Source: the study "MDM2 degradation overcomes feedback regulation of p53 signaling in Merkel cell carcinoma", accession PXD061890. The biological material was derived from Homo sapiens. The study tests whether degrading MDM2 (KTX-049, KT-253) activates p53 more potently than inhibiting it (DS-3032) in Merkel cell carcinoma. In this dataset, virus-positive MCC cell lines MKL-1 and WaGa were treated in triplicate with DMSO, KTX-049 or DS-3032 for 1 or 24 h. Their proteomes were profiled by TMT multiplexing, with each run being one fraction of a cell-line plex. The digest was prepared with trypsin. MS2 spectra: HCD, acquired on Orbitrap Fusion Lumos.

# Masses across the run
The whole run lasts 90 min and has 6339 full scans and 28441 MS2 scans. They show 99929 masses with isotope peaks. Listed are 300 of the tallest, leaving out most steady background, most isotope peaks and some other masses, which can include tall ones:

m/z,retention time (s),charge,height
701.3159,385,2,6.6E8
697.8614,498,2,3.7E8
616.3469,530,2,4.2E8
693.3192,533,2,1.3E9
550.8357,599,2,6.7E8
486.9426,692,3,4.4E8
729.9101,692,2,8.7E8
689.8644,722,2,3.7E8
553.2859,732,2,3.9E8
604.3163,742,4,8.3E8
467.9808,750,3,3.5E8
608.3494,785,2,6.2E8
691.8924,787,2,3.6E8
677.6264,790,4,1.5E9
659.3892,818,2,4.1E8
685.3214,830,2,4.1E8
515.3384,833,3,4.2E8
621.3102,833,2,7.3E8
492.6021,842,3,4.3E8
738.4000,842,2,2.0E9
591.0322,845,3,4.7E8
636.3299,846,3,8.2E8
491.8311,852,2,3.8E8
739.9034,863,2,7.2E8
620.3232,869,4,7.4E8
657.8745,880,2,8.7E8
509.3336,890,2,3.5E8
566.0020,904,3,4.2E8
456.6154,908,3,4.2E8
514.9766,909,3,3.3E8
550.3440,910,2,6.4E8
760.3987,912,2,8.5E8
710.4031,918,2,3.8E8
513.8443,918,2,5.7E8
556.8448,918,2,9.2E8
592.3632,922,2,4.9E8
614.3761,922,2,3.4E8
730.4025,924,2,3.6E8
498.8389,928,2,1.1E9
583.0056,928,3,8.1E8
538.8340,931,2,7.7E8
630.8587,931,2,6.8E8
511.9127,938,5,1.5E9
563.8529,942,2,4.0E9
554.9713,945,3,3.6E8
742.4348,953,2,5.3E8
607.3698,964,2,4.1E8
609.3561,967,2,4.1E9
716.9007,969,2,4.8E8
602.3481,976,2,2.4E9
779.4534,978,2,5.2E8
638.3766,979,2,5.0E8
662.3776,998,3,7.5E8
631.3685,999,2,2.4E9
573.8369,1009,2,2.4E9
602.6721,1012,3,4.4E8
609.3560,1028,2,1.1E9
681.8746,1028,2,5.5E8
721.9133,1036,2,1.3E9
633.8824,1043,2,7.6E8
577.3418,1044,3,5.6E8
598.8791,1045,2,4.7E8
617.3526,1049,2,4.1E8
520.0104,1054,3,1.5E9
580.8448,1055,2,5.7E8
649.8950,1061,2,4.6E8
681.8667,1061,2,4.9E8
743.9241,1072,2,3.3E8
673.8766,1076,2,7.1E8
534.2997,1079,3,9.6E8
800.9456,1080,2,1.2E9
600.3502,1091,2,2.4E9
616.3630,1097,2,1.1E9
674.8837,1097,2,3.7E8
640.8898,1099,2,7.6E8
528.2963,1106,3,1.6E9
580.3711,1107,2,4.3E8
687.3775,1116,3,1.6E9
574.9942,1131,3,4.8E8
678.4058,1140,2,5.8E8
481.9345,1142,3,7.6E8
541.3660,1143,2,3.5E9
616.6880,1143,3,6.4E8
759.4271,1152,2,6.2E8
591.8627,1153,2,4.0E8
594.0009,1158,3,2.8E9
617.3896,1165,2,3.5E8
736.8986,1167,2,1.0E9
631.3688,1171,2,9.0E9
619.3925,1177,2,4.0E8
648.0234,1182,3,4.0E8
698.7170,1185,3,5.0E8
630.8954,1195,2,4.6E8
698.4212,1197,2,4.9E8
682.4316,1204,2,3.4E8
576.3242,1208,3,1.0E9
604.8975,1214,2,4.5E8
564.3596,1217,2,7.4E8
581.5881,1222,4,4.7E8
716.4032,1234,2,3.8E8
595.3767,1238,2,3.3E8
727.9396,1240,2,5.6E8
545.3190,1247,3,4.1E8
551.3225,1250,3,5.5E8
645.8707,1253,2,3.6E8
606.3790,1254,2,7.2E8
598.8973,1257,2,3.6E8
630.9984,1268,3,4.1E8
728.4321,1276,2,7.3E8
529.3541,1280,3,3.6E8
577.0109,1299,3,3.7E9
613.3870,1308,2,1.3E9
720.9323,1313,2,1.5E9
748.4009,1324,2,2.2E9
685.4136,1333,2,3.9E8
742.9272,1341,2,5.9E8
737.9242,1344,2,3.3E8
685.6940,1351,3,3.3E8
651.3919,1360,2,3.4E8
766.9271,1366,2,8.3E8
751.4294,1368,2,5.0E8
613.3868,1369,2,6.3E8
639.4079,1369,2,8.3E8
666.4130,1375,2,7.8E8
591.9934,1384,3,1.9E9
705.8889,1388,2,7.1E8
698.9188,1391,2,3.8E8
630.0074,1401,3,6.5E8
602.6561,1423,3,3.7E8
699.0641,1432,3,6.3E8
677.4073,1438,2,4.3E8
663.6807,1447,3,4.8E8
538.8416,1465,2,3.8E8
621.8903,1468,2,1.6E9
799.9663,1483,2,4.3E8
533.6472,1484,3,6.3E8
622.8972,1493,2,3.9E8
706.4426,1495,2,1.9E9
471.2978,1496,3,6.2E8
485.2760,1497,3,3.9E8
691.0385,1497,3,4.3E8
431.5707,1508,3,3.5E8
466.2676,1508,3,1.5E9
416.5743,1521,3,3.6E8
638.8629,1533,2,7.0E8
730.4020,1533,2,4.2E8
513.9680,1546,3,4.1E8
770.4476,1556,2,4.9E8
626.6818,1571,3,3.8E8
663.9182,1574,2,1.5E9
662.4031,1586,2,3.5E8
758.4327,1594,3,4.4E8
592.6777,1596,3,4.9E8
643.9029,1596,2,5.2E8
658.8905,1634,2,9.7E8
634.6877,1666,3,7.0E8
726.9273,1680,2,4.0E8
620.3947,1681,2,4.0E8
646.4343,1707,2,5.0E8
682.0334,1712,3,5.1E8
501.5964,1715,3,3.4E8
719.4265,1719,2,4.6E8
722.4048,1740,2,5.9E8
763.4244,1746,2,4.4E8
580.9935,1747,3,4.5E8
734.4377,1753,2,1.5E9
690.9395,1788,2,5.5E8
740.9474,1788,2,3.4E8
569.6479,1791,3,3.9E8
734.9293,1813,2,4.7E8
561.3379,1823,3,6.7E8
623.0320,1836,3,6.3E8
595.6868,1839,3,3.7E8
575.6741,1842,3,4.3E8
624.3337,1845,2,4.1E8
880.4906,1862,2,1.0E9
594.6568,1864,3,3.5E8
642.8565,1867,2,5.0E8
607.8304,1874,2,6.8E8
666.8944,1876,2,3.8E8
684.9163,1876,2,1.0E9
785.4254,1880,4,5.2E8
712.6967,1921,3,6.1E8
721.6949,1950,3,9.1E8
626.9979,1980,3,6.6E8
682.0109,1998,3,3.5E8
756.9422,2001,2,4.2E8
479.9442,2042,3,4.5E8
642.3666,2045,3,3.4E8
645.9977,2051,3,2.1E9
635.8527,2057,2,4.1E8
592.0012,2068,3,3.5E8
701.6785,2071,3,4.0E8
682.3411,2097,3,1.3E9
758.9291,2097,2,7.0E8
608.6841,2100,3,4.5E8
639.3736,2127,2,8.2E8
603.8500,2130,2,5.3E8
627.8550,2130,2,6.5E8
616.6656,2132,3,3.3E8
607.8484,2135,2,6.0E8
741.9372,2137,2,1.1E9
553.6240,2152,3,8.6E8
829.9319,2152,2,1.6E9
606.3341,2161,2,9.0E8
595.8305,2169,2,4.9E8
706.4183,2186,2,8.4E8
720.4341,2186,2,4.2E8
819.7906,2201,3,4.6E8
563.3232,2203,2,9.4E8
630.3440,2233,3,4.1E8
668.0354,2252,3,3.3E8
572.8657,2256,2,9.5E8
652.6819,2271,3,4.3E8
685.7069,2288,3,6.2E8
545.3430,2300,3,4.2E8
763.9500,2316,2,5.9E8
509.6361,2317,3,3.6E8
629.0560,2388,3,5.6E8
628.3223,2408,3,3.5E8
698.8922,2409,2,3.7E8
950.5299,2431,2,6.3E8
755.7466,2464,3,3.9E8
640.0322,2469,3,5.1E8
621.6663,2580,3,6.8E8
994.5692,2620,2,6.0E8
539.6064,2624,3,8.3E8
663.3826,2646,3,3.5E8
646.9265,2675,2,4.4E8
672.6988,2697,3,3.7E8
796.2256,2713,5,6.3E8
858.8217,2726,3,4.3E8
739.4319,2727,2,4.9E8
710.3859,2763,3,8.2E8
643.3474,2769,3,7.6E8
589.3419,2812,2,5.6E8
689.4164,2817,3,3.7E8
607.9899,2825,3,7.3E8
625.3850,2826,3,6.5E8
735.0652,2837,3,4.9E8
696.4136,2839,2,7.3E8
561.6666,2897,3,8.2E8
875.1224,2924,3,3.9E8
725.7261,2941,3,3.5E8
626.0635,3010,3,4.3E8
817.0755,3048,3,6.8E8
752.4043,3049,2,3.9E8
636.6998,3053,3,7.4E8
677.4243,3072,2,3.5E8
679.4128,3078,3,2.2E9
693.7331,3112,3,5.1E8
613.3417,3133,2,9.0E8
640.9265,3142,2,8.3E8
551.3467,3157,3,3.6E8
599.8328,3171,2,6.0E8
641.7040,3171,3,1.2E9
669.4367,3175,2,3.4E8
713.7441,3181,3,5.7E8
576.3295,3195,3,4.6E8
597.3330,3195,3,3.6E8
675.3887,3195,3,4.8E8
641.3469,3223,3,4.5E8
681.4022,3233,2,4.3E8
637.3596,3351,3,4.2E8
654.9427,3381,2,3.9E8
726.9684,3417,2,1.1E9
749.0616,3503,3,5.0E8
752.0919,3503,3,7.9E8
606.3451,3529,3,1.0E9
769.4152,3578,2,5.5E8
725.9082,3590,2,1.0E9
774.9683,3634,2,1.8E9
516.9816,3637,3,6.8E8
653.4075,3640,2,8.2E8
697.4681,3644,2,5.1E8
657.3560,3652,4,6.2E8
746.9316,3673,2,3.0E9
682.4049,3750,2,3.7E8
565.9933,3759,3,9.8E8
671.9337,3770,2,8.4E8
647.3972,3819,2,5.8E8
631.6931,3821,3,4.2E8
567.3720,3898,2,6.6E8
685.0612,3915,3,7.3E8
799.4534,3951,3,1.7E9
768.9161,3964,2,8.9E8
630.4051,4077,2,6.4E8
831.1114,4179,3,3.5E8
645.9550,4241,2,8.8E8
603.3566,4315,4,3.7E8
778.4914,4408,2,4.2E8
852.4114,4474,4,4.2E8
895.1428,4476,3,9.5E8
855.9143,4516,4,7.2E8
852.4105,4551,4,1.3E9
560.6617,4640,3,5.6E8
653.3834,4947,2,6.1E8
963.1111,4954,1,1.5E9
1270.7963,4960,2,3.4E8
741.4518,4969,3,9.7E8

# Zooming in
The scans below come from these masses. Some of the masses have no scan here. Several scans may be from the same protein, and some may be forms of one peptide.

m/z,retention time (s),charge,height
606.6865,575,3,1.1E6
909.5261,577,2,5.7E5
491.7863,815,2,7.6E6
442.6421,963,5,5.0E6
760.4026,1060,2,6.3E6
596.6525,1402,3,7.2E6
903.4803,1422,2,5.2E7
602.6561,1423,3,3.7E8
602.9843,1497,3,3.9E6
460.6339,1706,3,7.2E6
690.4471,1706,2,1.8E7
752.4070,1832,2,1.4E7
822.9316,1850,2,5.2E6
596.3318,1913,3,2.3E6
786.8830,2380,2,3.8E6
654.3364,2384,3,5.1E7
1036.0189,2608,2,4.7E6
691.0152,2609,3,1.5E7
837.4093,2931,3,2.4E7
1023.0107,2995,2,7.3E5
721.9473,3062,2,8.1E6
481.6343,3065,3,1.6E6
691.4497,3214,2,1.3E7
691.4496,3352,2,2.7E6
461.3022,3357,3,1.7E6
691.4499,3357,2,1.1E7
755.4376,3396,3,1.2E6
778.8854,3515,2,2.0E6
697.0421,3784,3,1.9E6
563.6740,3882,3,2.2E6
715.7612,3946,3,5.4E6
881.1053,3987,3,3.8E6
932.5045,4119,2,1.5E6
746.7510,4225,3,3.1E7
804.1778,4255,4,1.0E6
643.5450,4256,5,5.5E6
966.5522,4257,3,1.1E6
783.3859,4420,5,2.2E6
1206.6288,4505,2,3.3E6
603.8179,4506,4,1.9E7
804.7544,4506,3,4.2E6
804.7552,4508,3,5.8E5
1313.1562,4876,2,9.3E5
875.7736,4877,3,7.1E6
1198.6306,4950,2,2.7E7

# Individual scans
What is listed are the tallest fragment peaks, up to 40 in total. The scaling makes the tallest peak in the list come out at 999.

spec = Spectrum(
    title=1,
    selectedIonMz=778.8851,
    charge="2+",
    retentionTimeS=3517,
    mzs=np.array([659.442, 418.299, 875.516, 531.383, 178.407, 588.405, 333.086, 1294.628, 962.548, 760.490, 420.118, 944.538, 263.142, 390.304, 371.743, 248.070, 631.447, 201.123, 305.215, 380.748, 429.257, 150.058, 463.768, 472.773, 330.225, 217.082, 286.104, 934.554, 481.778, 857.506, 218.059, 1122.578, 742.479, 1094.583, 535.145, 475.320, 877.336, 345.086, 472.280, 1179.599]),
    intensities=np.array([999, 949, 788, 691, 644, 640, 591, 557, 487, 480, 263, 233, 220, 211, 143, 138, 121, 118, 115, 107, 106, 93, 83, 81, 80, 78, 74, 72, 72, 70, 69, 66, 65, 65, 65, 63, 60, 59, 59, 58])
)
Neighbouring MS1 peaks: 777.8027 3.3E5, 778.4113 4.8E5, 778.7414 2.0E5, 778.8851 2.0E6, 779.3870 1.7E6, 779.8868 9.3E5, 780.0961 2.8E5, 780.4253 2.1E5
Putative IDs:
  [TMTpro]-IIGATDSC[Carbamidomethyl]GDLM | high, 99%
Protein: Chromobox protein homolog 5 (CBX5, P45973)
Labelled peaks:
150.058: y1
217.082: internal TD
218.059: internal C[Carbamidomethyl]G
248.070: internal SC[Carbamidomethyl]
263.142: y2
305.215: tag ion
333.086: internal C[Carbamidomethyl]GD
390.304: a1
418.299: b1
420.118: internal DSC[Carbamidomethyl]G
531.383: b2
588.405: b3
631.447: a4
659.442: b4
742.479: b5-H2O
760.490: b5
857.506: b6-H2O
875.516: b6
934.554: a7
944.538: b7-H2O
962.548: b7
1094.583: a8
1122.578: b8
1179.599: b9
1294.628: b10

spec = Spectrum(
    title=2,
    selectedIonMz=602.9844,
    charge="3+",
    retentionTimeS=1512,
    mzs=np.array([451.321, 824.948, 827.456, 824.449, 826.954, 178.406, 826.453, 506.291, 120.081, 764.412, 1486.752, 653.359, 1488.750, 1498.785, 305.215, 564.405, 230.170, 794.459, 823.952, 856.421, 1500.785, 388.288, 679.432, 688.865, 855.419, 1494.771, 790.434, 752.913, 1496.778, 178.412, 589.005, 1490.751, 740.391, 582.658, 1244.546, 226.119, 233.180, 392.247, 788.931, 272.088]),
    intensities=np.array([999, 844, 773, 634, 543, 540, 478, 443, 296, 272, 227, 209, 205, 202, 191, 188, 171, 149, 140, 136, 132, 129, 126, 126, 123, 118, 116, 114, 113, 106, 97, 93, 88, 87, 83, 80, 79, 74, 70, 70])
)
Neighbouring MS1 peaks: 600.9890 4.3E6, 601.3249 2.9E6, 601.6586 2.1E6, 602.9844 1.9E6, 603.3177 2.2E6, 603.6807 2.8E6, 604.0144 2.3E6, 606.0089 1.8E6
Putative IDs:
  [TMTpro]-SNFSN[Deamidated]SADDIK[TMTpro] | high, 99%
Protein: Chromobox protein homolog 5 (CBX5, P45973)
Labelled peaks:
120.081: Imm-F
305.215: tag ion
392.247: b1
451.321: y1
506.291: b2
564.405: y2
653.359: b3
679.432: y3
740.391: b4
794.459: y4
855.419: b5

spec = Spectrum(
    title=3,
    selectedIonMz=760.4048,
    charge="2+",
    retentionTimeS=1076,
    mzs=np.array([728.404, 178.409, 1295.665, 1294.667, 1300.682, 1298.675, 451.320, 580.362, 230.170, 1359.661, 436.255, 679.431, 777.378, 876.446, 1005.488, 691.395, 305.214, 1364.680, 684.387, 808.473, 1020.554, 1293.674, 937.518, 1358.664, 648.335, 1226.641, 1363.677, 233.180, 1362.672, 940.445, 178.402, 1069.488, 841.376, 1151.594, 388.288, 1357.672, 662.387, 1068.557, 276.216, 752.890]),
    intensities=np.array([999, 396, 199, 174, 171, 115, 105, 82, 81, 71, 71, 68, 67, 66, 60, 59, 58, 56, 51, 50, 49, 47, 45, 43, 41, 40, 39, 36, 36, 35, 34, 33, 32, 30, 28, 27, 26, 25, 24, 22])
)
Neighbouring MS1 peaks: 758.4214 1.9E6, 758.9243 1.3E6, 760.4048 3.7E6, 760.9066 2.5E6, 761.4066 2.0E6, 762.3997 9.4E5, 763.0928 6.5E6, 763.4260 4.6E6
Putative IDs:
  [TMTpro]-MM[Oxidation]EEVEK[TMTpro] | low, 55%
  [TMTpro]-M[Oxidation]MEEVEK[TMTpro] | very low, 35%
Protein: DnaJ homolog subfamily C member 2 (DNAJC2, Q99543)
Labelled peaks, assuming the first:
305.214: tag ion
436.255: b1
451.320: y1
580.362: y2
648.335: b3-CH4SO
679.431: y3
728.404: p-CH4SO++
777.378: b4-CH4SO
808.473: y4
841.376: b4
876.446: b5-CH4SO
937.518: y5
940.445: b5
1005.488: b6-CH4SO
1020.554: y6-CH4SO
1069.488: b6

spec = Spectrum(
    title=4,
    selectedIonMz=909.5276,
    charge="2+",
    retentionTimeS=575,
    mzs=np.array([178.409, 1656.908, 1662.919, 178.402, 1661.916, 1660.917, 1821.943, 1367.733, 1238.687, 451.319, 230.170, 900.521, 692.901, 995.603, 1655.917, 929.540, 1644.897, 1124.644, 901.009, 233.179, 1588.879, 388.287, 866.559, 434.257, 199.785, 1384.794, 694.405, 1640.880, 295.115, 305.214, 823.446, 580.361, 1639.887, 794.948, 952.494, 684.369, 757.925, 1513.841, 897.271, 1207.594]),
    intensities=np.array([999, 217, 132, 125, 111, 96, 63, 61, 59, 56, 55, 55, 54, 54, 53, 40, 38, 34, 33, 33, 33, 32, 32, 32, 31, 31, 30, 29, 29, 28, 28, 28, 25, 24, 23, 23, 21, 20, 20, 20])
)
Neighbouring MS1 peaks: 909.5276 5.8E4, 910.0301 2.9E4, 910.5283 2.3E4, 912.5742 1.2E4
Putative IDs:
  [TMTpro]-EK[TMTpro]EENEK[TMTpro] | high, 99%
Protein: Proteasome subunit alpha type-7 (PSMA7, O14818) (or a close relative)
Labelled peaks:
305.214: tag ion
434.257: b1
451.319: y1
580.361: y2
684.369: b6++
692.901: y6++
694.405: y3
823.446: y4
866.559: b2
900.521: p-H2O++
901.009: p-NH3++
952.494: y5
995.603: b3
1124.644: b4
1238.687: b5
1367.733: b6
1384.794: y6

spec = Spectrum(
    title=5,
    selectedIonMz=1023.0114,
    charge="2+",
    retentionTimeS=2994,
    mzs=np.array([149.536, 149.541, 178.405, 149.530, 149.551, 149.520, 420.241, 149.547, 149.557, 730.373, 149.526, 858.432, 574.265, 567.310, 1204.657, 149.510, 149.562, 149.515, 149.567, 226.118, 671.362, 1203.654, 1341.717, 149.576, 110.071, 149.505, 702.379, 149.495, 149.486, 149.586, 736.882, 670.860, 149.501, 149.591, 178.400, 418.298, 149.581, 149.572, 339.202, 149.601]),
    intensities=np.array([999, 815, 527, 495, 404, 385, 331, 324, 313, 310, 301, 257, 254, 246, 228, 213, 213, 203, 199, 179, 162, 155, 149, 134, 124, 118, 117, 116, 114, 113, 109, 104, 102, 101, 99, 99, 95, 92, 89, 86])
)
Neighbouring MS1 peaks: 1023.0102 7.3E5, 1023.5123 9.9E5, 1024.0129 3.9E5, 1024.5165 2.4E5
Putative IDs:
  [TMTpro]-IQLEASEQHMPQLGC[Carbamidomethyl] | fairly high, 90%
Protein: Rap1 GTPase-activating protein 1 (RAP1GAP, P47736)
Labelled peaks:
110.071: Imm-H
418.298: b1
574.265: y5
670.860: b9++
671.362: b9++ isotope
1203.654: b8
1204.657: b8 isotope

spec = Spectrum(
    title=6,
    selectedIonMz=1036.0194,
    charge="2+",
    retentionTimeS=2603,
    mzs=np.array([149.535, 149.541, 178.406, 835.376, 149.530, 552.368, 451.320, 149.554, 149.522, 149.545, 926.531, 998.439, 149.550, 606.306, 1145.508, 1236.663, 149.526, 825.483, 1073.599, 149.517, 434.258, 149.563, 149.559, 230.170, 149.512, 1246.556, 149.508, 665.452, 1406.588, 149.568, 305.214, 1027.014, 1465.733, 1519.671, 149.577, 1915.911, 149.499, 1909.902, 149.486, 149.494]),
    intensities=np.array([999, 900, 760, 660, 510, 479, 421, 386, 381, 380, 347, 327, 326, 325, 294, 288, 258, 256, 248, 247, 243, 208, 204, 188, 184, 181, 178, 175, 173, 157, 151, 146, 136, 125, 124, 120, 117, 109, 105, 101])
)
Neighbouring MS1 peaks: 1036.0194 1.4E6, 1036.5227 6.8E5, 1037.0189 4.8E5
Putative IDs:
  [TMTpro]-EGDNDYFTC[Carbamidomethyl]ITK[TMTpro] | high, 99%
Protein: DnaJ homolog subfamily C member 2 (DNAJC2, Q99543)
Labelled peaks:
305.214: tag ion
434.258: b1
451.320: y1
552.368: y2
606.306: b3
665.452: y3
825.483: y4
835.376: b5
926.531: y5
998.439: b6
1027.014: p-H2O++
1073.599: y6
1145.508: b7
1236.663: y7
1246.556: b8
1406.588: b9
1465.733: y9
1519.671: b10

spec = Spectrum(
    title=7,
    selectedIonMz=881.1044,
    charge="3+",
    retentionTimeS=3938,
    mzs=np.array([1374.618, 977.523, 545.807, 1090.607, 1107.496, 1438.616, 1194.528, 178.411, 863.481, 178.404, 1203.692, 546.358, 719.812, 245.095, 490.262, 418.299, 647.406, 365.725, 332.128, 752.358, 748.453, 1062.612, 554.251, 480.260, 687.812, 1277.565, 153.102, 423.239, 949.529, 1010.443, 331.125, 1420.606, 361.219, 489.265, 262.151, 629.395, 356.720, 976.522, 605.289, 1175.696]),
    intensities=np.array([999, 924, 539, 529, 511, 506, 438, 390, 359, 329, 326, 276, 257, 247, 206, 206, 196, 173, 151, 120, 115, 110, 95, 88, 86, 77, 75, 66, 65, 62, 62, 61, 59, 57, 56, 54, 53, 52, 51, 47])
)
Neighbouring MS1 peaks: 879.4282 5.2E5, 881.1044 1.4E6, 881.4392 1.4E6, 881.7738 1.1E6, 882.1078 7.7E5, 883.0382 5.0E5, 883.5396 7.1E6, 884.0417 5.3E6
Putative IDs:
  [TMTpro]-LQTTDNLLPM[Oxidation]SPEEFDEVSR | high, 99%
Protein: Signal transducer and activator of transcription 1-alpha/beta (STAT1, P42224)
Labelled peaks:
245.095: internal PM[Oxidation]
262.151: y2
331.125: internal TDN
332.128: internal PM[Oxidation]S
361.219: y3
418.299: b1
490.262: y4
546.358: b2
554.251: y9++
605.289: y5
629.395: b3-H2O
647.406: b3
687.812: y12-CH4SO++
719.812: y12++
748.453: b4
752.358: y6
863.481: b5
949.529: a6
977.523: b6
1010.443: y8
1062.612: a7
1090.607: b7
1107.496: y9
1175.696: a8
1194.528: y10
1203.692: b8
1277.565: y11-CH4SO
1374.618: y12-CH4SO
1420.606: y12-H2O
1438.616: y12

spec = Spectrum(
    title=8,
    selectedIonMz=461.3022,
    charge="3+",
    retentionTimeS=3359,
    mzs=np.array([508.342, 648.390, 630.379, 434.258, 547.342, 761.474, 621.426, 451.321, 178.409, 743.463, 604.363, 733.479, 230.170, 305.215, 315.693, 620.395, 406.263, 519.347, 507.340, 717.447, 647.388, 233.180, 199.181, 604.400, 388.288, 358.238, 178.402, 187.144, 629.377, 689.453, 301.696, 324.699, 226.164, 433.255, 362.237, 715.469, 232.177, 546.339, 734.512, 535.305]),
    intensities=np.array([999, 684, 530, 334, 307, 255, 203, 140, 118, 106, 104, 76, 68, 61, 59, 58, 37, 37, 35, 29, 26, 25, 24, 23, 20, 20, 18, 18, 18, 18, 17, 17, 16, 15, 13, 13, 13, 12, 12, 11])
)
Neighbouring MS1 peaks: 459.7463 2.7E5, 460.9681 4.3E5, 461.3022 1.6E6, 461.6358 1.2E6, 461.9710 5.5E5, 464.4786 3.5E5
Putative IDs:
  [TMTpro]-ELTLLGK[TMTpro] | fairly high, 90%
Labelled peaks:
226.164: y1++
305.215: tag ion
406.263: a1
434.258: b1
451.321: y1
508.342: y2
519.347: a2
547.342: b2
604.400: y3-NH3
620.395: a3
621.426: y3
630.379: b3-H2O
648.390: b3
733.479: a4
734.512: y4
743.463: b4-H2O
761.474: b4

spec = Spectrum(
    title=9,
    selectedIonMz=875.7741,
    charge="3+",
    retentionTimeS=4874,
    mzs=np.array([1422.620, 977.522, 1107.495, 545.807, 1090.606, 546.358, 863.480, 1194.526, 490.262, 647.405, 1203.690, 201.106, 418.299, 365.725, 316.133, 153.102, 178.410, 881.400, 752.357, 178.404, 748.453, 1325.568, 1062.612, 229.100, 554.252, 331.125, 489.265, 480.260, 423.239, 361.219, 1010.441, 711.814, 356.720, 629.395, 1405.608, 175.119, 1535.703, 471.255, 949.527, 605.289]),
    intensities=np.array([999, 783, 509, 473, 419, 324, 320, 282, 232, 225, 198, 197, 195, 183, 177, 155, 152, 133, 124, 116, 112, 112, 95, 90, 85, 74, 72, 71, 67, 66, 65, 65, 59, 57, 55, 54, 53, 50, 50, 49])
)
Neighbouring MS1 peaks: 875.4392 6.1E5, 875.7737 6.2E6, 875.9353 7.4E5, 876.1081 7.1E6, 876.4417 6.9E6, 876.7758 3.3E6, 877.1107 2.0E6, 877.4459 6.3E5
Compared with scan 7, the neutral mass is about 15.99 Da lighter. Recurring here: that scan's y3, y4, y5, y6, y8, y9, y9++ and y10. Moved by the same mass, divided by the ion's charge: that scan's y12 to 1422.620, y12++ to 711.814.
Putative IDs:
  [TMTpro]-LQTTDNLLPMSPEEFDEVSR | high, 99%
Protein: Signal transducer and activator of transcription 1-alpha/beta (STAT1, P42224)
Labelled peaks:
175.119: y1
201.106: internal PM-CO
229.100: internal PM
316.133: internal PMS
331.125: internal TDN
361.219: y3
418.299: b1
490.262: y4
546.358: b2
554.252: y9++
605.289: y5
629.395: b3-H2O
647.405: b3
711.814: y12++
748.453: b4
752.357: y6
863.480: b5
881.400: y7
949.527: a6
977.522: b6
1010.441: y8
1062.612: a7
1090.606: b7
1107.495: y9
1194.526: y10
1203.690: b8
1325.568: y11
1422.620: y12
1535.703: y13

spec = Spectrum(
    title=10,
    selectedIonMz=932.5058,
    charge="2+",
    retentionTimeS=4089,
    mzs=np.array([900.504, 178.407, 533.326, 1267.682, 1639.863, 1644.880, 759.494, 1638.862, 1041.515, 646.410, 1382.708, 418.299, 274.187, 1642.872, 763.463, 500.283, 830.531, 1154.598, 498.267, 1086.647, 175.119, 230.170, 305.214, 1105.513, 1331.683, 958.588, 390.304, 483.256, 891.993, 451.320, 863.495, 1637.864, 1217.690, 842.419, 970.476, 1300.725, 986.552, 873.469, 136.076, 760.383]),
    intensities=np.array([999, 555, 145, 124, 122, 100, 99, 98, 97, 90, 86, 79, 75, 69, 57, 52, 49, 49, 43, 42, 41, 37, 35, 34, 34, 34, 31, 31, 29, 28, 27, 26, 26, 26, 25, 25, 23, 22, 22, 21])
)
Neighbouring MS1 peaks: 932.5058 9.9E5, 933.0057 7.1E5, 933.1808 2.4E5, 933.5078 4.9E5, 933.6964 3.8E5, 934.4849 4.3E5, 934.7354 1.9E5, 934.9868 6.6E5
Putative IDs:
  [TMTpro]-LDLIAQQMM[Oxidation]PEVR | fairly high, 90%
  [TMTpro]-LDLIAQQM[Oxidation]MPEVR | very low, 5%
Protein: V-type proton ATPase subunit E 1 (ATP6V1E1, P36543)
Labelled peaks, assuming the first:
175.119: y1
274.187: y2
305.214: tag ion
390.304: a1
418.299: b1
483.256: y4-NH3
500.283: y4
533.326: b2
646.410: b3
759.494: b4
830.531: b5
842.419: y7-CH4SO
900.504: p-CH4SO++
958.588: b6
970.476: y8-CH4SO
1041.515: y9-CH4SO
1086.647: b7
1105.513: y9
1154.598: y10-CH4SO
1217.690: b8
1267.682: y11-CH4SO
1300.725: b9-CH4SO
1331.683: y11
1382.708: y12-CH4SO

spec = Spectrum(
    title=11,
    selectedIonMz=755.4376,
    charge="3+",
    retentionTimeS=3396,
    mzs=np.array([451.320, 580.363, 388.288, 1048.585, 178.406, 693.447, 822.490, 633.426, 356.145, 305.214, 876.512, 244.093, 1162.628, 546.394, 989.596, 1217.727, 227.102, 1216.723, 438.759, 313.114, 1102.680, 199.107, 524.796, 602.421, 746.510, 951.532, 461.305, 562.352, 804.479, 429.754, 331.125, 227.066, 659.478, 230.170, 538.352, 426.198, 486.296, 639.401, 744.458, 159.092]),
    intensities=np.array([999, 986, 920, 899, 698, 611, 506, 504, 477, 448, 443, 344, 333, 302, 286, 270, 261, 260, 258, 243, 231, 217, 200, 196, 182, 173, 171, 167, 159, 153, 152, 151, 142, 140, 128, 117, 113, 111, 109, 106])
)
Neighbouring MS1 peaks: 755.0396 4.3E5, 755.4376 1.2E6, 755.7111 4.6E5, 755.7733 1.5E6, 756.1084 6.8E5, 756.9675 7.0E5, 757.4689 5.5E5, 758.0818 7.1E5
Putative IDs:
  DQSLK[TMTpro]ILNPEEIEK[TMTpro] | high, 99%
Protein: Proteasome subunit alpha type-7 (PSMA7, O14818)
Labelled peaks:
199.107: internal PE-CO
227.066: b2-NH3
227.102: internal PE
244.093: b2
305.214: tag ion
313.114: b3-H2O
331.125: b3
356.145: internal PEE
426.198: b4-H2O
429.754: b5-H2O++
438.759: b5++
451.320: y1
486.296: b6-H2O++
524.796: y6++
546.394: internal LK[TMTpro]
562.352: y2-H2O
580.363: y2
633.426: internal SLK[TMTpro]
659.478: internal LK[TMTpro]I
693.447: y3
746.510: internal SLK[TMTpro]I
804.479: y4-H2O
822.490: y4
876.512: b5
951.532: y5
989.596: b6
1048.585: y6
1102.680: b7
1162.628: y7
1216.723: b8
1217.727: b8 isotope

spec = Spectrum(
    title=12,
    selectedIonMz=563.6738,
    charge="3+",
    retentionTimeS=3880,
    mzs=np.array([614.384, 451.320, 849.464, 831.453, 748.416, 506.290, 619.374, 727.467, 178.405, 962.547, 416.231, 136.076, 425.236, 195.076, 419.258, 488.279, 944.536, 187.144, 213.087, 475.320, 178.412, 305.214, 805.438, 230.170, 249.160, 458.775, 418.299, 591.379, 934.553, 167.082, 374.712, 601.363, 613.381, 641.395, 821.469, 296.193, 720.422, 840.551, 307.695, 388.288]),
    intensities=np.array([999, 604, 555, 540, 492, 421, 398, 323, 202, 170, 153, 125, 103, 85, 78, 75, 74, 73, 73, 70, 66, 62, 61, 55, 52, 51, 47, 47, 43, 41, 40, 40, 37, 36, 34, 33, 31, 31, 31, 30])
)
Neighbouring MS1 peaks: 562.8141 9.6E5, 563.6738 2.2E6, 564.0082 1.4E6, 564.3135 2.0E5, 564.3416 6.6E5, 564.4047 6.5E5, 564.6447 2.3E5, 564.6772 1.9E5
Putative IDs:
  [TMTpro]-NSLETLLYK[TMTpro] | high, 99%
Protein: Breakpoint cluster region protein (BCR, P11274)
Labelled peaks:
136.076: Imm-Y
305.214: tag ion
307.695: y2++
419.258: b1
451.320: y1
488.279: b2-H2O
506.290: b2
591.379: a3
601.363: b3-H2O
614.384: y2
619.374: b3
720.422: a4
727.467: y3
748.416: b4
821.469: a5
831.453: b5-H2O
840.551: y4
849.464: b5
934.553: a6
944.536: b6-H2O
962.547: b6

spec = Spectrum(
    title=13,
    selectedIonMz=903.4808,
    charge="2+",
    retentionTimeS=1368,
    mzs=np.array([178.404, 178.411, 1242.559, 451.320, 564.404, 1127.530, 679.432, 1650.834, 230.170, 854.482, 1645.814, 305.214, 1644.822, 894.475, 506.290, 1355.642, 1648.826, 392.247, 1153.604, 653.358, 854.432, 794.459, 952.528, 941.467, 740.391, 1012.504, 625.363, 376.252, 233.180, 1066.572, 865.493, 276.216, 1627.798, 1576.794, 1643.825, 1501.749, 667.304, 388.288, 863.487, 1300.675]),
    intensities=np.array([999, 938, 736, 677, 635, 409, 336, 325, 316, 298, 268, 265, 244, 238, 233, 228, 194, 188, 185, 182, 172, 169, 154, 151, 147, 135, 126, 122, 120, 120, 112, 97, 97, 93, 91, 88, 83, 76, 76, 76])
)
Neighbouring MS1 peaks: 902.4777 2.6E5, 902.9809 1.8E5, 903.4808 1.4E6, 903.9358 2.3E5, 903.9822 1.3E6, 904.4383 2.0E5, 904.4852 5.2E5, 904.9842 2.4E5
Compared with scan 2, this peptide measures about 0.98 Da lighter. Shared peaks include that scan's b1, b2, b3, b4, y1, y2, y3 and y4. Shifted by that mass: scan 2's b5 to 854.432.
Putative IDs:
  [TMTpro]-SNFSNSADDIK[TMTpro] | high, 99%
Protein: Chromobox protein homolog 5 (CBX5, P45973)
Labelled peaks:
305.214: tag ion
392.247: b1
451.320: y1
506.290: b2
564.404: y2
625.363: a3
653.358: b3
679.432: y3
740.391: b4
794.459: y4
854.432: b5
865.493: y5
894.475: p-H2O++
941.467: b6
952.528: y6
1012.504: b7
1066.572: y7
1127.530: b8
1153.604: y8
1242.559: b9
1300.675: y9
1355.642: b10

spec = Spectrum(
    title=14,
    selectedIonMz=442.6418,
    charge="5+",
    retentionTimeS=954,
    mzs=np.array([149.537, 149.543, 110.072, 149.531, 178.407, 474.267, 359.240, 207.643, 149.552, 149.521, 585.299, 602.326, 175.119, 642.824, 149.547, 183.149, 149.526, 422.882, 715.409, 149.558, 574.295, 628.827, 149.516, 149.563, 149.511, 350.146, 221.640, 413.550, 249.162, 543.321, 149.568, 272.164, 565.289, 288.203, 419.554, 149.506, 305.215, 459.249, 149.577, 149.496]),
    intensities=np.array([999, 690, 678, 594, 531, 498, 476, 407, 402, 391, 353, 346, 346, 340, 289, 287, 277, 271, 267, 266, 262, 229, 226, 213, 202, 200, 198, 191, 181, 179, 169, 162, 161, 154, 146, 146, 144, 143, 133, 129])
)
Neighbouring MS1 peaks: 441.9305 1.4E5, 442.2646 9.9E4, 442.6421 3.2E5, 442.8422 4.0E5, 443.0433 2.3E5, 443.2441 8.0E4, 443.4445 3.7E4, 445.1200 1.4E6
Putative IDs:
  [TMTpro]-HTPASHPDHPLLQDALR | high, 99%
Protein: Breakpoint cluster region protein (BCR, P11274)
Labelled peaks:
110.072: Imm-H
175.119: y1
221.640: b1++
272.164: b2++
288.203: y2
305.215: tag ion
350.146: internal HPD
359.240: y3
459.249: b6-H2O++
474.267: y4
543.321: b2
565.289: b8-H2O++
574.295: b8++
585.299: y5-NH3
602.326: y5
642.824: b9++
715.409: y6

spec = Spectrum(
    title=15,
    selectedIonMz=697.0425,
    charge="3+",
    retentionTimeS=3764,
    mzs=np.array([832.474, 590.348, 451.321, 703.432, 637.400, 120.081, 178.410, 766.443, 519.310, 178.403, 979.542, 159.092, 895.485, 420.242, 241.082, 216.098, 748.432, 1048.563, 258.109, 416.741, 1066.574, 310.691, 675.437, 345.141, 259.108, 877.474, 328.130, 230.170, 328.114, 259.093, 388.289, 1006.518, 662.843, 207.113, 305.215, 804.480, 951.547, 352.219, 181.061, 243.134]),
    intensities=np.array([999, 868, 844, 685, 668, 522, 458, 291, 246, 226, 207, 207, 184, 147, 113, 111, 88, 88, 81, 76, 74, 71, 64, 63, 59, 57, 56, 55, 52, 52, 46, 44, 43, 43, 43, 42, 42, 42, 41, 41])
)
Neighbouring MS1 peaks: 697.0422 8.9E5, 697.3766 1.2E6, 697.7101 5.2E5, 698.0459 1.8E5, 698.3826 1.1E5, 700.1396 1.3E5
Putative IDs:
  [TMTpro]-DVAIEFSQEEWK[TMTpro] | high, 99%
Protein: Zinc finger protein 610 (ZNF610, Q8N9Z0) (or a close relative)
Labelled peaks:
120.081: Imm-F
159.092: Imm-W
216.098: internal SQ
241.082: internal EE-H2O
243.134: internal IE
258.109: internal QE
259.093: internal EE
305.215: tag ion
310.691: y2-NH3++
345.141: internal SQE
420.242: b1
451.321: y1
519.310: b2
590.348: b3
637.400: y2
675.437: a4
703.432: b4
748.432: y3-H2O
766.443: y3
804.480: a5
832.474: b5
877.474: y4-H2O
895.485: y4
951.547: a6
979.542: b6
1006.518: y5-NH3
1048.563: b7-H2O
1066.574: b7

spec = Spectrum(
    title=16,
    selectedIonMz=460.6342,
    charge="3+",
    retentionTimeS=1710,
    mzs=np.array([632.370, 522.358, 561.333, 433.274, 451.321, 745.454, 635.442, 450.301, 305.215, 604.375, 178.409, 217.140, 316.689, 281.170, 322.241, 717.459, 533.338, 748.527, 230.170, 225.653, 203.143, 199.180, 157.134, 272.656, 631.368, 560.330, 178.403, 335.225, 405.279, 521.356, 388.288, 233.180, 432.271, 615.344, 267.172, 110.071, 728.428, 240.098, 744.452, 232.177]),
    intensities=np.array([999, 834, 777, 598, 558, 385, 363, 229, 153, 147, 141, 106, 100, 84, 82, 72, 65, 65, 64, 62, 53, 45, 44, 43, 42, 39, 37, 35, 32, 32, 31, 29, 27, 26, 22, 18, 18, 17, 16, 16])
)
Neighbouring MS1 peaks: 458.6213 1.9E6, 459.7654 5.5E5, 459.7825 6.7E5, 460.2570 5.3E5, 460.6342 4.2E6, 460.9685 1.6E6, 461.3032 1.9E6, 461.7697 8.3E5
Putative IDs:
  [TMTpro]-QQALLAK[TMTpro] | high, 99%
Protein: DnaJ homolog subfamily C member 2 (DNAJC2, Q99543)
Labelled peaks:
305.215: tag ion
405.279: a1
433.274: b1
451.321: y1
522.358: y2
533.338: a2
561.333: b2
604.375: a3
615.344: b3-NH3
632.370: b3
635.442: y3
717.459: a4
728.428: b4-NH3
745.454: b4
748.527: y4

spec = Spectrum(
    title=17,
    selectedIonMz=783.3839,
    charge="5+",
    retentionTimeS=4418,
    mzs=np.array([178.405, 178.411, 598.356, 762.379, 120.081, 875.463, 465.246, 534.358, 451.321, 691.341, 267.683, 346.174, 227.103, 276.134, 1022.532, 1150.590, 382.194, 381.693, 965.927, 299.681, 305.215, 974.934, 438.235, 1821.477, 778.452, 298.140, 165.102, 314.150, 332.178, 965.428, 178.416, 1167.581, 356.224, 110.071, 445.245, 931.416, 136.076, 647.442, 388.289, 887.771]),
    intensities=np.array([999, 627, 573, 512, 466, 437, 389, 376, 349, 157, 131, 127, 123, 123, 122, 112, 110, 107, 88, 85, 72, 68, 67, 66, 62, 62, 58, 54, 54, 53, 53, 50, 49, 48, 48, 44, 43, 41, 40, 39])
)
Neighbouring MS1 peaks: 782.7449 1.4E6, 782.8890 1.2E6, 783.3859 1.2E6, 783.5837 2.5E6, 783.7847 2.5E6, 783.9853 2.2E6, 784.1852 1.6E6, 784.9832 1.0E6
Putative IDs:
  [TMTpro]-C[Carbamidomethyl]PEALFQPC[Carbamidomethyl]FLGMESC[Carbamidomethyl]GIHETTFNSIMK[TMTpro] | fairly high, 90%
Protein: POTE ankyrin domain family member E (POTEE, Q6S8J3) (or a close relative)
Labelled peaks:
110.071: Imm-H
120.081: Imm-F
298.140: internal PEA
305.215: tag ion
451.321: y1
465.246: b1
691.341: b3
762.379: b4
875.463: b5
1022.532: b6
1150.590: b7

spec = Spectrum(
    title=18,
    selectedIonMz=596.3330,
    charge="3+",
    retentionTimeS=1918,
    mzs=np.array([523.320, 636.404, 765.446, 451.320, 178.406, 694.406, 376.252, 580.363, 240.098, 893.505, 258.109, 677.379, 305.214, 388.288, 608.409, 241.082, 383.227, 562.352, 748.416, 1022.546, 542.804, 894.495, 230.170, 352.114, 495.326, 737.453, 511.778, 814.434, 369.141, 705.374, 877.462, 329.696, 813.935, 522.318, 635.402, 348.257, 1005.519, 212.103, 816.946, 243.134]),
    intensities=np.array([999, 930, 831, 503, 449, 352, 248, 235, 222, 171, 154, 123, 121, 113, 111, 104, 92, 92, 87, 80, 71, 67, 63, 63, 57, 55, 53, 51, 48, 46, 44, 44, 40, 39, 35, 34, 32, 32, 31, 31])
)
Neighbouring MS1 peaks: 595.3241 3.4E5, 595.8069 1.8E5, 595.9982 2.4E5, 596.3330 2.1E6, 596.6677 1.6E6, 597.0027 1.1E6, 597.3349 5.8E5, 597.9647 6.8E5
Putative IDs:
  [TMTpro]-AFIEQEANEK[TMTpro] | high, 99%
Protein: V-type proton ATPase subunit E 1 (ATP6V1E1, P36543) (or a close relative)
Labelled peaks:
240.098: internal EQ-H2O
243.134: internal IE
258.109: internal EQ
305.214: tag ion
348.257: a1
376.252: b1
383.227: y4++
451.320: y1
495.326: a2
511.778: y6++
523.320: b2
562.352: y2-H2O
580.363: y2
608.409: a3
636.404: b3
677.379: y3-NH3
694.406: y3
737.453: a4
748.416: y4-NH3
765.446: b4
877.462: y5-NH3
893.505: b5
894.495: y5
1005.519: b6-NH3
1022.546: b6

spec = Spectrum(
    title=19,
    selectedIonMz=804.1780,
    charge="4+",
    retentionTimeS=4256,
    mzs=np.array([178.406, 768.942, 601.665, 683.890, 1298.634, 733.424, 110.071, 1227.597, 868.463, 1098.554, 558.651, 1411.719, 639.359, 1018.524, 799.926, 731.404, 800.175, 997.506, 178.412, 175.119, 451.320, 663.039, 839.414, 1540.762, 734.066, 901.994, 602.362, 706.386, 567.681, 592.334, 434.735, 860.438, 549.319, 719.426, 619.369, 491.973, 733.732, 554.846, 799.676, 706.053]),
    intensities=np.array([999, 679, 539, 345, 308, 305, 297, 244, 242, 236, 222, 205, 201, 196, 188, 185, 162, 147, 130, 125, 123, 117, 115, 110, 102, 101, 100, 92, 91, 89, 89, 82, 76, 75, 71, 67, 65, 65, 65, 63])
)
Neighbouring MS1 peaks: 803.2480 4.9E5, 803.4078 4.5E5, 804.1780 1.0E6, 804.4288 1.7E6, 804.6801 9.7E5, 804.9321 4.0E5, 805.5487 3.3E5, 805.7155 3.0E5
Putative IDs:
  [TMTpro]-K[TMTpro]EELEEVAHELAETEHENTVLR | high, 99%
Protein: Outer dense fiber protein 2 (ODF2, Q5BJF6)
Labelled peaks:
110.071: Imm-H
175.119: y1
434.735: y7++
554.846: b4++
558.651: b9+++
601.665: b10+++
602.362: y5
619.369: b5++
639.359: b11+++
663.039: b12+++
683.890: b6++
706.053: b13+++
706.386: b13+++ isotope
731.404: y6
733.424: b7++
768.942: b8++
799.676: p-H2O++++
799.926: p-NH3++++
800.175: p-NH3++++ isotope
839.414: y14++
868.463: y7
901.994: b10++
997.506: y8
1098.554: y9
1227.597: y10
1298.634: y11
1411.719: y12
1540.762: y13

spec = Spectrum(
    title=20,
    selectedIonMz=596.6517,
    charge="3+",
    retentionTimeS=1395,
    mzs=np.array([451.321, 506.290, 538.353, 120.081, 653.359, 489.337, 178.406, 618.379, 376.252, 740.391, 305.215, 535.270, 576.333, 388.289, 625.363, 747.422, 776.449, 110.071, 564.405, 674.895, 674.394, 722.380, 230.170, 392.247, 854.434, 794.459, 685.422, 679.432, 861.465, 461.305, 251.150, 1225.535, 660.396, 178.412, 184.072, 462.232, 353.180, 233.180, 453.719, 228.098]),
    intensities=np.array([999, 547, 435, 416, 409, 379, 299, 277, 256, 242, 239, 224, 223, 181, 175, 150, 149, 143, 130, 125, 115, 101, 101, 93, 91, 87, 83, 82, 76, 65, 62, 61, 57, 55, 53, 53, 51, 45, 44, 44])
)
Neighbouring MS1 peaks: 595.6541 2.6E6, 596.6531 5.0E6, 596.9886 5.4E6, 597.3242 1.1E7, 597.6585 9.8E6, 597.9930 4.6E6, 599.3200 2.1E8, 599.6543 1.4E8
Compared with scan 13, the neutral mass is about 18.01 Da lighter. Recurring here: that scan's b2, b3, b4, b5, y1, y2, y3 and y4.
Putative IDs:
  [TMTpro]-SNFSNS[Dehydrated]ADDIK[TMTpro] | fairly high, 85%
Protein: Chromobox protein homolog 5 (CBX5, P45973)
Labelled peaks:
120.081: Imm-F
184.072: internal NS[Dehydrated]
305.215: tag ion
392.247: b1
451.321: y1
506.290: b2
564.405: y2
625.363: a3
653.359: b3
679.432: y3
722.380: b4-H2O
740.391: b4
776.449: y4-H2O
794.459: y4
854.434: b5

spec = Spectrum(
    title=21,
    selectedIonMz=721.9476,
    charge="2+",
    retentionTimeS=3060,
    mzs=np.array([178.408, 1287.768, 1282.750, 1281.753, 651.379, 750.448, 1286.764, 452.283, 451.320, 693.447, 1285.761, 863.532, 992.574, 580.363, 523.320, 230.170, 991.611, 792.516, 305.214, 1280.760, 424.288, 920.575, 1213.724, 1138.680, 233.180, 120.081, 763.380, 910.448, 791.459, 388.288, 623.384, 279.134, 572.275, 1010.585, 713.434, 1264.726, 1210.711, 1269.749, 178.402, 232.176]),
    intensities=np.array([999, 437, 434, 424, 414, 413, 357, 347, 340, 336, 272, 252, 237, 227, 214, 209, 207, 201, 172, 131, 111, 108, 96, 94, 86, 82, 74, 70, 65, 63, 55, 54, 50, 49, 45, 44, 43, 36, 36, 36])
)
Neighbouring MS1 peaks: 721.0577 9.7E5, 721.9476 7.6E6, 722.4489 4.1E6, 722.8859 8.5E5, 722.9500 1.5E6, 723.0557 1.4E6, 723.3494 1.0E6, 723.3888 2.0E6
Putative IDs:
  [TMTpro]-FAQVLEK[TMTpro] | high, 99%
Protein: Long-chain fatty acid transport protein 4 (SLC27A4, Q6P1M0)
Labelled peaks:
120.081: Imm-F
305.214: tag ion
424.288: a1
451.320: y1
452.283: b1
523.320: b2
580.363: y2
623.384: a3
651.379: b3
693.447: y3
713.434: p-NH3++
750.448: b4
792.516: y4
863.532: b5
920.575: y5
991.611: y6
992.574: b6

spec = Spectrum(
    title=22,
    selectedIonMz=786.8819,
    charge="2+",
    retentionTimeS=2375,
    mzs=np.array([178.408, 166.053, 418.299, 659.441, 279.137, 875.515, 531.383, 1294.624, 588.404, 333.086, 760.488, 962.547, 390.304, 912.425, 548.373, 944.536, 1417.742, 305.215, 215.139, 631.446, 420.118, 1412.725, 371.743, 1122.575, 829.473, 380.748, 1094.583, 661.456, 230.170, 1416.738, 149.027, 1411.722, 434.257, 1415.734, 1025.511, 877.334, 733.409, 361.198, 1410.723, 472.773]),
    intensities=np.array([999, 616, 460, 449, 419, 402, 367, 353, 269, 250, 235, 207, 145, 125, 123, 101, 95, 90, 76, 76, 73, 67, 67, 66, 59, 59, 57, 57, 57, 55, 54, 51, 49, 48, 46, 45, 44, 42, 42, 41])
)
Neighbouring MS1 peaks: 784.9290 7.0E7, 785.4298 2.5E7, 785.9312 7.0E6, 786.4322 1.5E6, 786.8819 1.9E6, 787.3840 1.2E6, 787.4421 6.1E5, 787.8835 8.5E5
Against scan 1, this peptide measures about 15.99 Da heavier. Recurring here: scan 1's b2, b3, b4, b5, b6, b7, b8 and b10. Shifted by that mass: that scan's y1 to 166.053, y2 to 279.137.
Putative IDs:
  [TMTpro]-IIGATDSC[Carbamidomethyl]GDLM[Oxidation] | high, 99%
Protein: Chromobox protein homolog 5 (CBX5, P45973)
Labelled peaks:
166.053: y1
215.139: y2-CH4SO
279.137: y2
305.215: tag ion
333.086: internal C[Carbamidomethyl]GD
390.304: a1
418.299: b1
420.118: internal DSC[Carbamidomethyl]G
531.383: b2
588.404: b3
631.446: a4
659.441: b4
760.488: b5
875.515: b6
944.536: b7-H2O
962.547: b7
1094.583: a8
1122.575: b8
1294.624: b10

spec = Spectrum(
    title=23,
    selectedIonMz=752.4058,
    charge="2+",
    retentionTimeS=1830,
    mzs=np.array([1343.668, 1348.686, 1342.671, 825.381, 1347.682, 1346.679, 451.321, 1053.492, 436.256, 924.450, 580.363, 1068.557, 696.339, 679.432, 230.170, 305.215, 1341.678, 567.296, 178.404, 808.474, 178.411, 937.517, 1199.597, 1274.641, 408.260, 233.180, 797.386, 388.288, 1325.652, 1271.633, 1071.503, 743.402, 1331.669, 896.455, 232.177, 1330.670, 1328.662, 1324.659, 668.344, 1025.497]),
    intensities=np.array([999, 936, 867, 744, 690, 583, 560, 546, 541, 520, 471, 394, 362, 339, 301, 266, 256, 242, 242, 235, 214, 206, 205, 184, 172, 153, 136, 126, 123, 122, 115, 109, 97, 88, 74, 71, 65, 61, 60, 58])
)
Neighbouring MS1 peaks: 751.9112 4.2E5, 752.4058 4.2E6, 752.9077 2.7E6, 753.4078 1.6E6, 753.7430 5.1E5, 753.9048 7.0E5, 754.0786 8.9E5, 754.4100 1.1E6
Putative IDs:
  [TMTpro]-MMEEVEK[TMTpro] | high, 99%
Protein: DnaJ homolog subfamily C member 2 (DNAJC2, Q99543)
Labelled peaks:
305.215: tag ion
408.260: a1
436.256: b1
451.321: y1
567.296: b2
580.363: y2
668.344: a3
679.432: y3
696.339: b3
743.402: p-H2O++
797.386: a4
808.474: y4
825.381: b4
896.455: a5
924.450: b5
937.517: y5
1025.497: a6
1053.492: b6
1068.557: y6

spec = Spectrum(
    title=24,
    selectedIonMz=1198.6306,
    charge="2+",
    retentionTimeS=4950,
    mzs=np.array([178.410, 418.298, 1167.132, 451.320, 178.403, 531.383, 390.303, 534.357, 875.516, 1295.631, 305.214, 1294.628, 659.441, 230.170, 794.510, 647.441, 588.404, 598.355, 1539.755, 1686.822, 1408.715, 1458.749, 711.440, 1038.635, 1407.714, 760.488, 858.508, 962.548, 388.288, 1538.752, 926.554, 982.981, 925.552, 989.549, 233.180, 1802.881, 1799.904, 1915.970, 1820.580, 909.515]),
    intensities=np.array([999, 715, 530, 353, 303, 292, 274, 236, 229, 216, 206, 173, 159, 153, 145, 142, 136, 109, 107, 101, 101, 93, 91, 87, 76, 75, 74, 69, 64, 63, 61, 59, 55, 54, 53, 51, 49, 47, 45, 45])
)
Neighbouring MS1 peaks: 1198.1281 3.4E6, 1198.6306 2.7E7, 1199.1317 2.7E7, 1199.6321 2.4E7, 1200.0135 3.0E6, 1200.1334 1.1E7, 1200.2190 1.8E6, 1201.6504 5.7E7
Relative to scan 22, this peptide measures about 823.50 Da heavier. The peaks in common include scan 22's b1, b2, b3, b4, b5, b6, b7 and b10. Shifted by that mass: that scan's y1 to 989.549 (y5 here).
Putative IDs:
  [TMTpro]-IIGATDSC[Carbamidomethyl]GDLMFLM[Oxidation]K[TMTpro] | high, 99%
Protein: Chromobox protein homolog 5 (CBX5, P45973)
Labelled peaks:
305.214: tag ion
390.303: a1
418.298: b1
451.320: y1
531.383: b2
534.357: y2-CH4SO
588.404: b3
598.355: y2
647.441: y3-CH4SO
659.441: b4
711.440: y3
760.488: b5
794.510: y4-CH4SO
858.508: y4
875.516: b6
925.552: y5-CH4SO
926.554: y5-CH4SO isotope
962.548: b7
989.549: y5
1038.635: y6-CH4SO
1294.628: b10
1295.631: b10 isotope
1407.714: b11
1408.715: b11 isotope
1538.752: b12
1539.755: b12 isotope

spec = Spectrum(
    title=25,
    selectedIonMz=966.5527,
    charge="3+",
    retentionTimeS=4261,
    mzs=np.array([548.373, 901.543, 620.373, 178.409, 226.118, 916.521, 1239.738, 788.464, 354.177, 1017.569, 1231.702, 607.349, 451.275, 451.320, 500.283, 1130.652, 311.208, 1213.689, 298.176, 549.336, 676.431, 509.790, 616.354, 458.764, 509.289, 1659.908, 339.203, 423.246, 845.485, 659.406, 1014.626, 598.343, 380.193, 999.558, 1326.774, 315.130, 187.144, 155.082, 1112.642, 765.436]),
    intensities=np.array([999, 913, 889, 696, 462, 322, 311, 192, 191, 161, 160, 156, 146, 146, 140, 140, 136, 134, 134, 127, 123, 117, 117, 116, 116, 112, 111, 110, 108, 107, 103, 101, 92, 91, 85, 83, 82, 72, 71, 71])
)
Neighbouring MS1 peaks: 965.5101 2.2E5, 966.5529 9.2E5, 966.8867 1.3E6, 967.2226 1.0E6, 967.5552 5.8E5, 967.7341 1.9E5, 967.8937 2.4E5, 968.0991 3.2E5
Putative IDs: none found

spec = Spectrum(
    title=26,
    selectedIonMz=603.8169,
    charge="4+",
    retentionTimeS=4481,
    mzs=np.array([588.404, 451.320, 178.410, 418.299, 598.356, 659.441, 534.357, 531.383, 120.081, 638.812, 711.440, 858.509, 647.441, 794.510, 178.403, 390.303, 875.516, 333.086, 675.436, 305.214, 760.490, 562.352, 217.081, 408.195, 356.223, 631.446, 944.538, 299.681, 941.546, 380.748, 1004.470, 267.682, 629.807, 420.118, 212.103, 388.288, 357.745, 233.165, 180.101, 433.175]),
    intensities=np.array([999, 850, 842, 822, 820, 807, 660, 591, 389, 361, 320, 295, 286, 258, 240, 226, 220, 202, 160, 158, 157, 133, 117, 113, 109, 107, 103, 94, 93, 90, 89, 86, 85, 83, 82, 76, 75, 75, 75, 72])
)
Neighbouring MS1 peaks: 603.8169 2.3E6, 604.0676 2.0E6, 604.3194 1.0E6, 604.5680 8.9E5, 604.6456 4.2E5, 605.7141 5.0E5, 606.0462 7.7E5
Relative to scan 24, the neutral mass is about 15.99 Da heavier. The peaks in common include scan 24's b3, b4, b5, b6, y1, y2, y3 and y4.
Putative IDs:
  [TMTpro]-IIGATDSC[Carbamidomethyl]GDLM[Oxidation]FLM[Oxidation]K[TMTpro] | high, 99%
Protein: Chromobox protein homolog 5 (CBX5, P45973)
Labelled peaks:
120.081: Imm-F
217.081: internal TD
267.682: y2-CH4SO++
299.681: y2++
305.214: tag ion
333.086: internal C[Carbamidomethyl]GD
356.223: y3++
390.303: a1
408.195: internal LM[Oxidation]F
418.299: b1
420.118: internal DSC[Carbamidomethyl]G
433.175: internal GDLM[Oxidation]
451.320: y1
531.383: b2
534.357: y2-CH4SO
588.404: b3
598.356: y2
631.446: a4
647.441: y3-CH4SO
659.441: b4
711.440: y3
760.490: b5
794.510: y4-CH4SO
858.509: y4
875.516: b6
941.546: y5-CH4SO
944.538: b7-H2O

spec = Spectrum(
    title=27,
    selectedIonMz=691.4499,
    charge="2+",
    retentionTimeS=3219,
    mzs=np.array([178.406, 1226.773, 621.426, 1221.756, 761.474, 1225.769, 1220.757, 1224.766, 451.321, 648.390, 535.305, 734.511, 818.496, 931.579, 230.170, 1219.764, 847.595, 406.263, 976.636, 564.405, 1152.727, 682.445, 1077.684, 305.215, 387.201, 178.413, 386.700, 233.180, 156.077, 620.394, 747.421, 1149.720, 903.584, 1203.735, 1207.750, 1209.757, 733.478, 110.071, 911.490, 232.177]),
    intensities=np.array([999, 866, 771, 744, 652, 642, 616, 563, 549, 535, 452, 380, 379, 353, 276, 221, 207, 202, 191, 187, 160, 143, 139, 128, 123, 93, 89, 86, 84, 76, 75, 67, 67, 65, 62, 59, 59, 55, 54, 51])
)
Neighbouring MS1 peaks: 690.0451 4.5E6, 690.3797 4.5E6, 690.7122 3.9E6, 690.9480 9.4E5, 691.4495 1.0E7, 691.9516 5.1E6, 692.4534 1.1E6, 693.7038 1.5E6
Putative IDs:
  [TMTpro]-TELLGLK[TMTpro] | high, 99%
Protein: Ubiquinol-cytochrome c reductase complex assembly factor 6 (UQCC6, Q69YU5)
Labelled peaks:
305.215: tag ion
406.263: b1
451.321: y1
535.305: b2
564.405: y2
620.394: a3
621.426: y3
648.390: b3
682.445: p-H2O++
733.478: a4
734.511: y4
761.474: b4
818.496: b5
847.595: y5
903.584: a6
931.579: b6
976.636: y6

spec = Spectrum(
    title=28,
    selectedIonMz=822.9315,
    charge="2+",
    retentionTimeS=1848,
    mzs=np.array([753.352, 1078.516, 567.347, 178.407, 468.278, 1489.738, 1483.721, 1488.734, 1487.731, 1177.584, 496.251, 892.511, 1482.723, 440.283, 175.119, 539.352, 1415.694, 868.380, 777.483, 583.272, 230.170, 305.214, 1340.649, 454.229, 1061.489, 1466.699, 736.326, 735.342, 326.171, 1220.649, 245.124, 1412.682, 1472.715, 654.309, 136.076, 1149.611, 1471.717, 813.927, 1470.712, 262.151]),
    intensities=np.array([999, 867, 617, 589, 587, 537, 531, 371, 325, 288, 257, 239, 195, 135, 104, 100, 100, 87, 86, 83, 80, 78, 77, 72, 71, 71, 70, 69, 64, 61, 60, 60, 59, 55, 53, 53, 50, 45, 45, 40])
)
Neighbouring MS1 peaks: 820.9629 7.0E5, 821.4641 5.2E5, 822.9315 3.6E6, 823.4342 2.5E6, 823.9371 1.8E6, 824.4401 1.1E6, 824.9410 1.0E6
Putative IDs:
  [TMTpro]-YVPLDQEAYSR | high, 99%
Protein: Long-chain fatty acid transport protein 4 (SLC27A4, Q6P1M0)
Labelled peaks:
136.076: Imm-Y
175.119: y1
245.124: y2-NH3
262.151: y2
305.214: tag ion
326.171: internal PLD
440.283: a1
454.229: internal PLDQ
468.278: b1
496.251: y4
539.352: a2
567.347: b2
583.272: internal PLDQE
654.309: internal PLDQEA
735.342: y6-H2O
736.326: y6-NH3
753.352: y6
777.483: b4
813.927: p-H2O++
868.380: y7
892.511: b5
1061.489: y9-NH3
1078.516: y9
1149.611: b7
1177.584: y10
1220.649: b8

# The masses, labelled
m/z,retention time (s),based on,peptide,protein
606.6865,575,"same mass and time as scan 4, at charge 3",[TMTpro]-EK[TMTpro]EENEK[TMTpro],PSMA7 (or a close relative)
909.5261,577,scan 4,[TMTpro]-EK[TMTpro]EENEK[TMTpro],PSMA7 (or a close relative)
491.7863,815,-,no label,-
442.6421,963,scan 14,[TMTpro]-HTPASHPDHPLLQDALR,BCR
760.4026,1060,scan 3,[TMTpro]-MM[Oxidation]EEVEK[TMTpro] (site uncertain),DNAJC2
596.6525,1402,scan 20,[TMTpro]-SNFSNS[Dehydrated]ADDIK[TMTpro],CBX5
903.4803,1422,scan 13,[TMTpro]-SNFSNSADDIK[TMTpro],CBX5
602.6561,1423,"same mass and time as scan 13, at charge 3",[TMTpro]-SNFSNSADDIK[TMTpro],CBX5
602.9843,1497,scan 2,[TMTpro]-SNFSN[Deamidated]SADDIK[TMTpro],CBX5
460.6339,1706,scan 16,[TMTpro]-QQALLAK[TMTpro],DNAJC2
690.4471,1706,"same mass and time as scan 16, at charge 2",[TMTpro]-QQALLAK[TMTpro],DNAJC2
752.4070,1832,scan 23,[TMTpro]-MMEEVEK[TMTpro],DNAJC2
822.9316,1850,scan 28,[TMTpro]-YVPLDQEAYSR,SLC27A4
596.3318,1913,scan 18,[TMTpro]-AFIEQEANEK[TMTpro],ATP6V1E1 (or a close relative)
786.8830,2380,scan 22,[TMTpro]-IIGATDSC[Carbamidomethyl]GDLM[Oxidation],CBX5
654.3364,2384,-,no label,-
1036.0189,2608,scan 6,[TMTpro]-EGDNDYFTC[Carbamidomethyl]ITK[TMTpro],DNAJC2
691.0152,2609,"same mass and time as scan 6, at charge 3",[TMTpro]-EGDNDYFTC[Carbamidomethyl]ITK[TMTpro],DNAJC2
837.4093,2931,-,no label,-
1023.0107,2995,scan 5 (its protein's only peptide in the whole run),[TMTpro]-IQLEASEQHMPQLGC[Carbamidomethyl],RAP1GAP (rests on one peptide)
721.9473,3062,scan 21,[TMTpro]-FAQVLEK[TMTpro],SLC27A4
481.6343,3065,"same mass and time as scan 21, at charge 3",[TMTpro]-FAQVLEK[TMTpro],SLC27A4
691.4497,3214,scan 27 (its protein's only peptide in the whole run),[TMTpro]-TELLGLK[TMTpro],UQCC6 (rests on one peptide)
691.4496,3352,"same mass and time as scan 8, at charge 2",[TMTpro]-ELTLLGK[TMTpro],-
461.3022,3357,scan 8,[TMTpro]-ELTLLGK[TMTpro],-
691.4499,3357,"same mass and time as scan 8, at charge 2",[TMTpro]-ELTLLGK[TMTpro],-
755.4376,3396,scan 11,DQSLK[TMTpro]ILNPEEIEK[TMTpro],PSMA7
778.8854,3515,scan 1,[TMTpro]-IIGATDSC[Carbamidomethyl]GDLM,CBX5
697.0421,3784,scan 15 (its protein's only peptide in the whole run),[TMTpro]-DVAIEFSQEEWK[TMTpro],ZNF610 (or a close relative) (rests on one peptide)
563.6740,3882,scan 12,[TMTpro]-NSLETLLYK[TMTpro],BCR
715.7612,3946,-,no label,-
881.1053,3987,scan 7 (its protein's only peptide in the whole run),[TMTpro]-LQTTDNLLPM[Oxidation]SPEEFDEVSR,STAT1 (rests on one peptide)
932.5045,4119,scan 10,[TMTpro]-LDLIAQQMM[Oxidation]PEVR (site uncertain),ATP6V1E1
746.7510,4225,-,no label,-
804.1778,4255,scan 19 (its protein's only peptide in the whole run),[TMTpro]-K[TMTpro]EELEEVAHELAETEHENTVLR,ODF2 (rests on one peptide)
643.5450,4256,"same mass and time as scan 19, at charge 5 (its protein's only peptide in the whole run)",[TMTpro]-K[TMTpro]EELEEVAHELAETEHENTVLR,ODF2 (rests on one peptide)
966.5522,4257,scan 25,no label,-
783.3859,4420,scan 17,[TMTpro]-C[Carbamidomethyl]PEALFQPC[Carbamidomethyl]FLGMESC[Carbamidomethyl]GIHETTFNSIMK[TMTpro],POTEE (or a close relative)
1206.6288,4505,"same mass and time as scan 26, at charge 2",[TMTpro]-IIGATDSC[Carbamidomethyl]GDLM[Oxidation]FLM[Oxidation]K[TMTpro],CBX5
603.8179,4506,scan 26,[TMTpro]-IIGATDSC[Carbamidomethyl]GDLM[Oxidation]FLM[Oxidation]K[TMTpro],CBX5
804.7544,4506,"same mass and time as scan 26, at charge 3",[TMTpro]-IIGATDSC[Carbamidomethyl]GDLM[Oxidation]FLM[Oxidation]K[TMTpro],CBX5
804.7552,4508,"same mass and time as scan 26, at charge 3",[TMTpro]-IIGATDSC[Carbamidomethyl]GDLM[Oxidation]FLM[Oxidation]K[TMTpro],CBX5
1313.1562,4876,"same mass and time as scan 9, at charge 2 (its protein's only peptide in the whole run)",[TMTpro]-LQTTDNLLPMSPEEFDEVSR,STAT1 (rests on one peptide)
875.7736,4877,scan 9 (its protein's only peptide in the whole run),[TMTpro]-LQTTDNLLPMSPEEFDEVSR,STAT1 (rests on one peptide)
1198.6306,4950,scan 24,[TMTpro]-IIGATDSC[Carbamidomethyl]GDLMFLM[Oxidation]K[TMTpro],CBX5

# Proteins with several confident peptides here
- Scans 1, 2, 13, 20, 22, 24 and 26: 3 peptides of Chromobox protein homolog 5 (CBX5, P45973). These scans cover residues 92-102 and 126-141 of its 191 residues.
- Scans 3, 6, 16 and 23: 3 peptides of DnaJ homolog subfamily C member 2 (DNAJC2, Q99543). These scans cover residues 132-143, 333-339 and 376-382 of its 621 residues.
- Scans 4 and 11: 2 peptides of Proteasome subunit alpha type-7 (PSMA7, O14818). These scans cover residues 214-227 and 235-241 of its 248 residues. 1 of the peptides could also come from a close relative.
- Scans 10 and 18: 2 peptides of V-type proton ATPase subunit E 1 (ATP6V1E1, P36543). These scans cover residues 17-26 and 200-212 of its 226 residues. 1 of the peptides could also come from a close relative.
- Scans 12 and 14: 2 peptides of Breakpoint cluster region protein (BCR, P11274). These scans cover residues 637-645 and 663-679 of its 1271 residues.
- Scans 21 and 28: 2 peptides of Long-chain fatty acid transport protein 4 (SLC27A4, Q6P1M0). These scans cover residues 565-571 and 625-635 of its 643 residues.